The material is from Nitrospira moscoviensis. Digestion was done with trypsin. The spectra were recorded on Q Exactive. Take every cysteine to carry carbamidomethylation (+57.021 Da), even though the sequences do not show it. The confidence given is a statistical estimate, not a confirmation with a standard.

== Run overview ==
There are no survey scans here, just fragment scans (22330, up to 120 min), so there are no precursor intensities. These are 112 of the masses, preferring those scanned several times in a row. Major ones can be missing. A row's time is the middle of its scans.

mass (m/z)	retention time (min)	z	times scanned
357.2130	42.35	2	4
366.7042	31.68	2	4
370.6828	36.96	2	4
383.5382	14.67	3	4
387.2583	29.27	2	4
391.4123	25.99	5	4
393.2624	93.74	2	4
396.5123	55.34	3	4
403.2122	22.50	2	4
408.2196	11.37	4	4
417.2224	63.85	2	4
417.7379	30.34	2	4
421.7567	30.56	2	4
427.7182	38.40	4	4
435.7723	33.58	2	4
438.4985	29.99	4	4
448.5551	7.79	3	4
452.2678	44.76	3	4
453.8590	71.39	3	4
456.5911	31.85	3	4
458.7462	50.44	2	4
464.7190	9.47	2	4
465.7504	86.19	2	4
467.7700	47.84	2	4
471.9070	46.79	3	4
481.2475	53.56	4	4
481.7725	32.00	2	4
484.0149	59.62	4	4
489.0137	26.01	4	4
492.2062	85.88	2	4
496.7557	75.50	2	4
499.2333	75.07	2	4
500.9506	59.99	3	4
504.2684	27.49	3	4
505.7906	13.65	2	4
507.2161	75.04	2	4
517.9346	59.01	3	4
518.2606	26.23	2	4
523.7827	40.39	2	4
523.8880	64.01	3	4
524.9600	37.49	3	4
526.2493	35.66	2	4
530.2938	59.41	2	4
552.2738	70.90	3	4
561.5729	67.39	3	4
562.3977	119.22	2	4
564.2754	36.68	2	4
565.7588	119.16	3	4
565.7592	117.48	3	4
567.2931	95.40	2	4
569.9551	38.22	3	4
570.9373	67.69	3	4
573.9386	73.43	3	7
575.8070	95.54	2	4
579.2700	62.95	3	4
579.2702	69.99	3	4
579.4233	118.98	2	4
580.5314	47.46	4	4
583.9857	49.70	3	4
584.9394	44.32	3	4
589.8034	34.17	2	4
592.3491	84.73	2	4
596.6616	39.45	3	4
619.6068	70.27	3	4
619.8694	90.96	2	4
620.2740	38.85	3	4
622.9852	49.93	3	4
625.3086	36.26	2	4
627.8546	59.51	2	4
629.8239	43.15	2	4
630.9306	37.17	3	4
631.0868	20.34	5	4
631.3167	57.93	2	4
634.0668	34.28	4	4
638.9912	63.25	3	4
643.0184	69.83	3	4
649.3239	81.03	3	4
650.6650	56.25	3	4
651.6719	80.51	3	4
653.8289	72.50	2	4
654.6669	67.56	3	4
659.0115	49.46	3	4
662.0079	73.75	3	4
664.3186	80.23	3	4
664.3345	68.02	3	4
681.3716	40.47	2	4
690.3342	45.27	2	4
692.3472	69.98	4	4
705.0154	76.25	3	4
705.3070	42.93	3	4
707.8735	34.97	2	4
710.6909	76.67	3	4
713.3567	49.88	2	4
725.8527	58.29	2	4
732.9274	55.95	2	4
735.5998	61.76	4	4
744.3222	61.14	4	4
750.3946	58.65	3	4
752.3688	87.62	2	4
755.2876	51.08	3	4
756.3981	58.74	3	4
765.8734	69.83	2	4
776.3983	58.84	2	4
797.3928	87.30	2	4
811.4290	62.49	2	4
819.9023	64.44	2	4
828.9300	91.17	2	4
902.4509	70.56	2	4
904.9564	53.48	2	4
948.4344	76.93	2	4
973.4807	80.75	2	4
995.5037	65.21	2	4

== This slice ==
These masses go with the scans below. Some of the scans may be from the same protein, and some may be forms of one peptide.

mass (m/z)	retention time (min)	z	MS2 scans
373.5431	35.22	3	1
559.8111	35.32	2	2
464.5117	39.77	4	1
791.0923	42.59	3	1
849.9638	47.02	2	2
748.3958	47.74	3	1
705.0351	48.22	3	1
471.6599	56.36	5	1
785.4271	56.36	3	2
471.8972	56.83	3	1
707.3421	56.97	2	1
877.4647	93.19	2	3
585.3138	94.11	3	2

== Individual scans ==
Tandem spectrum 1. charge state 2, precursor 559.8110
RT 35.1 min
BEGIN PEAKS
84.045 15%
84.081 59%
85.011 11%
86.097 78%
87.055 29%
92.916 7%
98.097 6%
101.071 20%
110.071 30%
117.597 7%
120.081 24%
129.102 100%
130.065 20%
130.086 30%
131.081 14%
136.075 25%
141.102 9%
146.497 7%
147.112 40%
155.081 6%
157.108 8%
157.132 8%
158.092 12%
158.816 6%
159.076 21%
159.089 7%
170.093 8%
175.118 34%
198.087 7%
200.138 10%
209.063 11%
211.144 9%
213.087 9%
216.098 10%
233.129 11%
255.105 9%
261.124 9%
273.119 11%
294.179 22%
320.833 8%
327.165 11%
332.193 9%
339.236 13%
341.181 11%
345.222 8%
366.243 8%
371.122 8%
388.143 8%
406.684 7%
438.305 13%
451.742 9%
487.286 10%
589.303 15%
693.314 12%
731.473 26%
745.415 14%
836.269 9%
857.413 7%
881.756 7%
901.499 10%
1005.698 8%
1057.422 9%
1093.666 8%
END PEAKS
Match: TGNDPLKVFK
Estimated confidence: 0.99
Ion assignments:
84.081 imm. K-NH3
86.097 imm. L/I
87.055 imm. N
120.081 imm. F
129.102 y1-H2O
130.086 y1-NH3
131.081 a2
147.112 y1
159.076 b2
255.105 b3-H2O
273.119 b3
294.179 y2
339.236 PLK internal
366.243 y6^2
371.122 b4-NH3
388.143 b4
438.305 PLKV internal
731.473 y6

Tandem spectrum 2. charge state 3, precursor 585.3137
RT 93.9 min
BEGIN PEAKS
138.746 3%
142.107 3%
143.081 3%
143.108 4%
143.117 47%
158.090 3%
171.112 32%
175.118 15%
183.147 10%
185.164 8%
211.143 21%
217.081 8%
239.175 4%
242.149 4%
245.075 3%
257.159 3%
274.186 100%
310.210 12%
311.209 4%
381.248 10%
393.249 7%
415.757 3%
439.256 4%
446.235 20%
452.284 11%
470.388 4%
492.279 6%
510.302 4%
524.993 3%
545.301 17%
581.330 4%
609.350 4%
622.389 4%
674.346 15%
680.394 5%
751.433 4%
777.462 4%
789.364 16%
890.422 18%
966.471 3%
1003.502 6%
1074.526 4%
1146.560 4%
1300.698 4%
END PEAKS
Match: AVEPLVAALTDEVGDVR
Estimated confidence: 0.99
Ion assignments:
143.081 AA internal
143.117 a2
158.090 y1-NH3
171.112 b2
175.118 y1
183.147 PL-CO internal
211.143 PL internal
217.081 TD internal
242.149 VAA internal
245.075 DE internal
257.159 y2-NH3
274.186 y2
310.210 PLV internal
381.248 PLVA internal
439.256 VEPL internal
446.235 y4
452.284 PLVAA internal
492.279 b5-H2O
545.301 y5
609.350 b6
674.346 y6
680.394 b7
751.433 b8
789.364 y7
890.422 y8
1003.502 y9
1074.526 y10

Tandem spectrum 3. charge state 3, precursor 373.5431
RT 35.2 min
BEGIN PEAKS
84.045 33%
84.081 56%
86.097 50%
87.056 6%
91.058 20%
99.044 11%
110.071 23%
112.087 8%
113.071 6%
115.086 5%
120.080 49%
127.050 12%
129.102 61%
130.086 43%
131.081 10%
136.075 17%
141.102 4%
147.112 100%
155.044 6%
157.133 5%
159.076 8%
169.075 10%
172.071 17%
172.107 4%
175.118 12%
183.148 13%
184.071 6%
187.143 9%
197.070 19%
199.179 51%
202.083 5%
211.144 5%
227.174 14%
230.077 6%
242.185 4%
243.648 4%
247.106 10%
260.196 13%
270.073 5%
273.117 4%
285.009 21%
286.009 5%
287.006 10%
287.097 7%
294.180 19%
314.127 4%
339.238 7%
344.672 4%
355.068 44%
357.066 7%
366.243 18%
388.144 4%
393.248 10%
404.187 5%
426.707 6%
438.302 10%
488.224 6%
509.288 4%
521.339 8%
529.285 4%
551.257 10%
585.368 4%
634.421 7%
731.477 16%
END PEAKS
Same neutral mass as scan 1, in a different charge state and at about the same time. Shared peaks include that scan's b2, b3, b4, y1, y2, y6 and y6^2.
Match: TGNDPLKVFK
Estimated confidence: 0.99
Ion assignments:
84.081 imm. K-NH3
86.097 imm. L/I
87.056 imm. N
120.080 imm. F
129.102 y1-H2O
130.086 y1-NH3
131.081 a2
147.112 y1
159.076 b2
273.117 b3
287.097 GND internal
294.180 y2
339.238 PLK internal
366.243 y6^2
388.144 b4
393.248 y3
438.302 PLKV internal
509.288 y9^2
521.339 y4
634.421 y5
731.477 y6

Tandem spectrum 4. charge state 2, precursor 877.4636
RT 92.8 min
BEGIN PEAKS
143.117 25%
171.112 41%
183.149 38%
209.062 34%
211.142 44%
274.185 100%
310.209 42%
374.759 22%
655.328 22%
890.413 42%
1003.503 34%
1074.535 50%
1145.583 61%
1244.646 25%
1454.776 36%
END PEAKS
Same neutral mass as scan 2, in a different charge state. Recurring here: scan 2's b2, y2, y8, y9 and y10.
Match: AVEPLVAALTDEVGDVR
Estimated confidence: 0.99
Ion assignments:
143.117 a2
171.112 b2
183.149 PL-CO internal
211.142 PL internal
274.185 y2
310.209 PLV internal
890.413 y8
1003.503 y9
1074.535 y10
1145.583 y11
1244.646 y12
1454.776 y14

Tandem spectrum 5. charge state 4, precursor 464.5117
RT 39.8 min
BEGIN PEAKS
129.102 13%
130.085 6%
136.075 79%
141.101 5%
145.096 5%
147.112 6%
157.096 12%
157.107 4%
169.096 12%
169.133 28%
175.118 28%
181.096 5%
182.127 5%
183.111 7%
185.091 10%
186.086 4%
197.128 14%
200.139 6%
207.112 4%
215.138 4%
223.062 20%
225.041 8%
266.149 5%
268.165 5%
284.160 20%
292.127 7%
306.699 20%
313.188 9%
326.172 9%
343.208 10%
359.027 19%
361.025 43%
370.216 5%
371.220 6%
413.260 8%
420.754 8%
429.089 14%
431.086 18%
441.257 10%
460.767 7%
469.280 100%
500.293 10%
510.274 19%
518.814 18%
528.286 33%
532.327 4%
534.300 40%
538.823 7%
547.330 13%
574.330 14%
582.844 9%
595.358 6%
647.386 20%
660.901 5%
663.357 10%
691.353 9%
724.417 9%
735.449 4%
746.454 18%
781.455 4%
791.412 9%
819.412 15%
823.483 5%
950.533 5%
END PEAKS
Match: RVGGASYQVPVEIRPAR
Estimated confidence: 0.99
Ion assignments:
129.102 VG-CO internal
136.075 imm. Y
141.101 PA-CO internal
157.096 VG internal
157.107 y1-H2O
169.096 PA internal
169.133 VP-CO internal
175.118 y1
186.086 GGA internal
197.128 VP internal
292.127 YQ internal
306.699 y5^2
313.188 y8^3
326.172 PVE internal
343.208 y3
370.216 b4
371.220 y6^2
413.260 a5
420.754 y7^2
441.257 b5
460.767 y8-NH3^2
469.280 y8^2
500.293 a6
510.274 b6-H2O
518.814 y9^2
528.286 b6
574.330 y10-NH3^2
582.844 y10^2
595.358 PVEIR internal
663.357 a7
691.353 b7
791.412 a8
819.412 b8
823.483 y7-NH3

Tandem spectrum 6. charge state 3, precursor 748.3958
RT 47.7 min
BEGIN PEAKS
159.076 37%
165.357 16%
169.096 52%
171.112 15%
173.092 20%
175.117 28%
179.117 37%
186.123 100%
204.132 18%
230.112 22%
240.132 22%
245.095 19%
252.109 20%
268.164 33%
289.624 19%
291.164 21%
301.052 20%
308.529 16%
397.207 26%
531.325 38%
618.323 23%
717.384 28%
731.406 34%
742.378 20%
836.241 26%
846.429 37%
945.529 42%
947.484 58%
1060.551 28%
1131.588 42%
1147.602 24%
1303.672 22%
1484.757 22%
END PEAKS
Match: IGKPAVEPM(+15.99)ATALTEADDRLK as its M+1 isotope
Estimated confidence: 0.90
Ion assignments:
171.112 b2
268.164 PAV internal
397.207 PAVE internal
531.325 y4
717.384 y6
742.378 precursor-NH3^3
846.429 y7
947.484 y8
1060.551 y9
1131.588 y10
1303.672 y12

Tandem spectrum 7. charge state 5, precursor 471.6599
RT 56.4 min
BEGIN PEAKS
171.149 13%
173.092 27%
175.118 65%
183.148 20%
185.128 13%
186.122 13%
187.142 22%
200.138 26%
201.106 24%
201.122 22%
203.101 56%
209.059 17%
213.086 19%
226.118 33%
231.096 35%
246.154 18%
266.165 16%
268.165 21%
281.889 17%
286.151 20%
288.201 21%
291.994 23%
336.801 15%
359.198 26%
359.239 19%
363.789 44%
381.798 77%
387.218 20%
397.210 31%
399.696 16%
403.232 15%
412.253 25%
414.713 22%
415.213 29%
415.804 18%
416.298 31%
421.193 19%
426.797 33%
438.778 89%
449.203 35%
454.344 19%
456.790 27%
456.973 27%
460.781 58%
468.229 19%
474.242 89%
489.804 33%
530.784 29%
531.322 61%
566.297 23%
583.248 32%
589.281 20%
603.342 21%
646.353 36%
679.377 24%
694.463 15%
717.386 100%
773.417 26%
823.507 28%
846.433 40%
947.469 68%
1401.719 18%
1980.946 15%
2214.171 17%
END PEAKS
Match: KIGKPAVEPMATALTEADDRLK
Estimated confidence: 0.99
Ion assignments:
200.138 y3-NH3^2
266.165 y4^2
268.165 PAV internal
359.198 y6^2
397.210 PAVE internal
412.253 b8^2
414.713 y7-H2O^2
415.213 y7-NH3^2
416.298 y3
460.781 b9^2
474.242 y8^2
530.784 y9^2
531.322 y4
566.297 y10^2
603.342 b12-H2O^2
646.353 y5
694.463 b7
717.386 y6
823.507 b8
846.433 y7
947.469 y8

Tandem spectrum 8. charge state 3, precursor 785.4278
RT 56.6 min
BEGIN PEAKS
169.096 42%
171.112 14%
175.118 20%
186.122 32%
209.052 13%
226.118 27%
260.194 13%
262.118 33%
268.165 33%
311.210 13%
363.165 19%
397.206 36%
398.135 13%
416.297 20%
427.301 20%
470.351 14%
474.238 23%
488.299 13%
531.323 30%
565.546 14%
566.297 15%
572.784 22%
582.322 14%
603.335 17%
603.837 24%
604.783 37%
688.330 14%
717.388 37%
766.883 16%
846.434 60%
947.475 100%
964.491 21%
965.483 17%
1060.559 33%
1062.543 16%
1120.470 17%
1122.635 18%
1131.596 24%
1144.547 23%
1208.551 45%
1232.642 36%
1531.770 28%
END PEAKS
Same neutral mass as scan 7, at another charge and at about the same time. Shared peaks include that scan's y3, y4, y6, y7, y8, y8^2 and y10^2.
Match: KIGKPAVEPMATALTEADDRLK
Estimated confidence: 0.99
Ion assignments:
169.096 PA internal
171.112 IG internal
186.122 GK internal
260.194 y2
268.165 PAV internal
397.206 PAVE internal
416.297 y3
427.301 b4
474.238 y8^2
531.323 y4
566.297 y10^2
603.335 b12-H2O^2
603.837 b12-H2O^2 iso1
717.388 y6
846.434 y7
947.475 y8
964.491 y18^2
1060.559 y9
1122.635 b11
1131.596 y10
1232.642 y11
1531.770 y14

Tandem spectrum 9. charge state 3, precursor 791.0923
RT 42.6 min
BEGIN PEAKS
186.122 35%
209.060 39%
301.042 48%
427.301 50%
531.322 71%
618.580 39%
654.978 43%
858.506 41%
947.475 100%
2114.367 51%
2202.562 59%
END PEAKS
Match: KIGKPAVEPM(+15.99)ATALTEADDRLK as its M+1 isotope
Estimated confidence: 0.60
Ion assignments:
427.301 b4
531.322 y4
947.475 y8

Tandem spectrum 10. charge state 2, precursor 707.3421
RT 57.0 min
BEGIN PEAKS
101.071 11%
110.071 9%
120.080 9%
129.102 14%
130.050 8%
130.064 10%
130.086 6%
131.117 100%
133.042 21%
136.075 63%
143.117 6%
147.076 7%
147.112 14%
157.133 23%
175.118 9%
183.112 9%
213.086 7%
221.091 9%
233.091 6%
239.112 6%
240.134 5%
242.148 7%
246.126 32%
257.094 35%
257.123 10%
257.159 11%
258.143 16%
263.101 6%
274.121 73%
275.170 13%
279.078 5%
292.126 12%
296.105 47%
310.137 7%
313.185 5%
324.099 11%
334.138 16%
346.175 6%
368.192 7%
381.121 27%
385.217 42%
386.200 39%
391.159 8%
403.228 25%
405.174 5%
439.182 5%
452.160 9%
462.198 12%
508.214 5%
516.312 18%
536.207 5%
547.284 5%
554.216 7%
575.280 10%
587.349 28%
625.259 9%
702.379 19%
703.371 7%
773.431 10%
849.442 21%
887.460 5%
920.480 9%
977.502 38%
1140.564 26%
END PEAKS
Match: ICYGAFDAIQQK
Estimated confidence: 0.99
Ion assignments:
101.071 imm. Q
120.080 imm. F
129.102 y1-H2O
130.086 y1-NH3
133.042 imm. C(cam)
136.075 imm. Y
147.112 y1
221.091 YG internal
242.148 IQ internal
246.126 a2
257.123 QQ internal
257.159 y2-H2O
258.143 y2-NH3
263.101 FD internal
274.121 b2
275.170 y2
292.126 YGA internal
296.105 CY-CO internal
313.185 AIQ internal
324.099 CY internal
334.138 AFD internal
381.121 CYG internal
385.217 y3-H2O
386.200 y3-NH3
391.159 GAFD internal
403.228 y3
405.174 AFDA internal
452.160 CYGA internal
516.312 y4
587.349 y5
702.379 y6
849.442 y7
920.480 y8
977.502 y9
1140.564 y10

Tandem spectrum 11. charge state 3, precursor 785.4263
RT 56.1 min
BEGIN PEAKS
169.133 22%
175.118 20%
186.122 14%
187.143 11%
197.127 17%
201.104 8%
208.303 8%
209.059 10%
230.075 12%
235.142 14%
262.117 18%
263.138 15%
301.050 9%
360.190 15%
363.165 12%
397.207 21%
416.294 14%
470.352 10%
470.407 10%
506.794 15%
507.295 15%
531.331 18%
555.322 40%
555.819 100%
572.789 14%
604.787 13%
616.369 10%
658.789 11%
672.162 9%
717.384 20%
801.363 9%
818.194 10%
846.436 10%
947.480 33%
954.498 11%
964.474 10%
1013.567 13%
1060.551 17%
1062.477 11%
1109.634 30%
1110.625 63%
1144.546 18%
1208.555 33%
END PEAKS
The same precursor as scan 8 and at about the same time. Shared peaks include that scan's y3, y4, y6, y7, y8, y9 and y18^2.
Match: KIGKPAVEPMATALTEADDRLK
Estimated confidence: 0.90
Ion assignments:
416.294 y3
531.331 y4
717.384 y6
846.436 y7
947.480 y8
964.474 y18^2
1060.551 y9

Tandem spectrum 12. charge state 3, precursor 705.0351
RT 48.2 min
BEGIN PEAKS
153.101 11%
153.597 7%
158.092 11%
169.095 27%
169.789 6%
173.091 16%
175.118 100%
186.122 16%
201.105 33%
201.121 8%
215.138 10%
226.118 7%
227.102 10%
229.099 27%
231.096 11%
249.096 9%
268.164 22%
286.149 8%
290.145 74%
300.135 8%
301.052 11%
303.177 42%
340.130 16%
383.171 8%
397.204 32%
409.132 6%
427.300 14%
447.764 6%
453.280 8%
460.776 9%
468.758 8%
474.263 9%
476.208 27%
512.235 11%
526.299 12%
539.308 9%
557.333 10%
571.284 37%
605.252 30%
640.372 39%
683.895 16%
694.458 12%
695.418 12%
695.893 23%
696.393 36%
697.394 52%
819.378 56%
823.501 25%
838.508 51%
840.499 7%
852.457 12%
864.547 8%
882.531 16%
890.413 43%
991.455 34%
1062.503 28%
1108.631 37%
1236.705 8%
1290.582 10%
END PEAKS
Relative to scan 11, this peptide measures about 241.17 Da lighter. Moved by the same mass: scan 11's y3 to 175.118 (y1 here), y6 to 476.208 (y4 here), y7 to 605.252 (y5 here), y9 to 819.378 (y7 here).
Match: KIGKPAVEPMATALTEADDR
Estimated confidence: 0.99
Ion assignments:
158.092 y1-NH3
169.095 PA internal
173.091 AT internal
175.118 y1
186.122 GK internal
201.105 PM-CO internal
215.138 LT internal
227.102 EP internal
229.099 PM internal
231.096 TE internal
268.164 PAV internal
290.145 y2
300.135 PMA internal
397.204 PAVE internal
427.300 b4
460.776 b9^2
476.208 y4
526.299 b10^2
605.252 y5
694.458 b7
695.893 b14-NH3^2
696.393 b14-NH3^2 iso1
819.378 y7
823.501 b8
890.413 y8
991.455 y9
1062.503 y10
1290.582 y12

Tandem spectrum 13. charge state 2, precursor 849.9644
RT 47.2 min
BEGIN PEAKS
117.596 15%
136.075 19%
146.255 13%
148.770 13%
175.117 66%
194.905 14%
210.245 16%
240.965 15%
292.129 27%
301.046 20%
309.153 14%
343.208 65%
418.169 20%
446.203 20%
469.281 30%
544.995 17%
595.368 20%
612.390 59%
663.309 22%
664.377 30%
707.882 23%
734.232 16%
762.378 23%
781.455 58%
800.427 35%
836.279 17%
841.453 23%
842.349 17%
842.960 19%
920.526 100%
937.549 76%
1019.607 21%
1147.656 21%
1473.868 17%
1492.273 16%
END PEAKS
Against scan 5, the neutral mass is about 156.10 Da lighter. The peaks in common include that scan's y1, y3 and y8^2. Shifted by that mass: scan 5's b8 to 663.309 (b7 here).
Match: VGGASYQVPVEIRPAR
Estimated confidence: 0.99
Ion assignments:
136.075 imm. Y
175.117 y1
292.129 YQ internal
343.208 y3
469.281 y8^2
595.368 y5-NH3
612.390 y5
663.309 b7
664.377 y11^2
707.882 y12^2
762.378 b8
800.427 y15^2
841.453 precursor-NH3^2
920.526 y8-NH3
937.549 y8
1019.607 y9-NH3
1147.656 y10-NH3

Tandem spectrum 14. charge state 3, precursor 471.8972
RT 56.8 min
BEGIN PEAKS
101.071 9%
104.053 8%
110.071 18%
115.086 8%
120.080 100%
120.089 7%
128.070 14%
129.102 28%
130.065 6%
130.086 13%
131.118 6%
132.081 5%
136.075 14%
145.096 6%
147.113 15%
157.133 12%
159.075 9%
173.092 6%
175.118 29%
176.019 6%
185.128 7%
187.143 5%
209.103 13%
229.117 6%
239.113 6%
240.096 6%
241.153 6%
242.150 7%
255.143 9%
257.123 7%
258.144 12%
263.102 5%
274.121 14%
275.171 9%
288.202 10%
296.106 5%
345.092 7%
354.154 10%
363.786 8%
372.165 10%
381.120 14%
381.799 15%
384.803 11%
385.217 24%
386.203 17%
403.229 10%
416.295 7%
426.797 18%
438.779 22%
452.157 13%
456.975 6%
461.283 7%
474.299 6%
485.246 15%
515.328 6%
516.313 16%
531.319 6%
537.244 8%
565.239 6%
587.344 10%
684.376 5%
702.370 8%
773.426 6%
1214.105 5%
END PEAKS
The same neutral mass as scan 10, in a different charge state and at about the same time. The peaks in common include that scan's b2, y1, y2, y3, y4, y5 and y6.
Match: ICYGAFDAIQQK
Estimated confidence: 0.99
Ion assignments:
101.071 imm. Q
120.080 imm. F
129.102 y1-H2O
130.086 y1-NH3
136.075 imm. Y
147.113 y1
258.144 y2-NH3
274.121 b2
275.171 y2
381.120 CYG internal
385.217 y3-H2O
386.203 y3-NH3
403.229 y3
452.157 CYGA internal
516.313 y4
537.244 a5
565.239 b5
587.344 y5
702.370 y6

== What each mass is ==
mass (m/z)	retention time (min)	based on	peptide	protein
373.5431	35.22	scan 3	TGNDPLKVFK	rpsG
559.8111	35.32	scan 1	TGNDPLKVFK	rpsG
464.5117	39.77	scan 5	RVGGASYQVPVEIRPAR	rpsG
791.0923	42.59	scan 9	KIGKPAVEPM(+15.99)ATALTEADDRLK as its M+1 isotope (uncertain)	HEAT repeat domain-containing protein (A0A0K2GJ17), if the peptide is right
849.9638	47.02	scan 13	VGGASYQVPVEIRPAR	rpsG
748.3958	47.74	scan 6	IGKPAVEPM(+15.99)ATALTEADDRLK as its M+1 isotope	HEAT repeat domain-containing protein (A0A0K2GJ17)
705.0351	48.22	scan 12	KIGKPAVEPMATALTEADDR	HEAT repeat domain-containing protein (A0A0K2GJ17)
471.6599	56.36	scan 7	KIGKPAVEPMATALTEADDRLK	HEAT repeat domain-containing protein (A0A0K2GJ17)
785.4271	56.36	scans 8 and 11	KIGKPAVEPMATALTEADDRLK	HEAT repeat domain-containing protein (A0A0K2GJ17)
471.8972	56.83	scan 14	ICYGAFDAIQQK	rpsG
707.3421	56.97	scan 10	ICYGAFDAIQQK	rpsG
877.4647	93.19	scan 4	AVEPLVAALTDEVGDVR	HEAT repeat domain-containing protein (A0A0K2GJ17)
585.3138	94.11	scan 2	AVEPLVAALTDEVGDVR	HEAT repeat domain-containing protein (A0A0K2GJ17)

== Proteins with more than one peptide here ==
- Scans 1, 3, 5, 10, 13 and 14: 4 peptides of Small ribosomal subunit protein uS7 (rpsG, A0A0K2G9L3). These scans cover residues 42-63 and 79-95 of its 156 residues.
- Scans 2, 4, 6, 7, 8, 11 and 12: 4 peptides of HEAT repeat domain-containing protein (NITMOv2_4495, A0A0K2GJ17). These scans cover residues 131-147 and 186-207 of its 235 residues. Scan 9 may belong here too.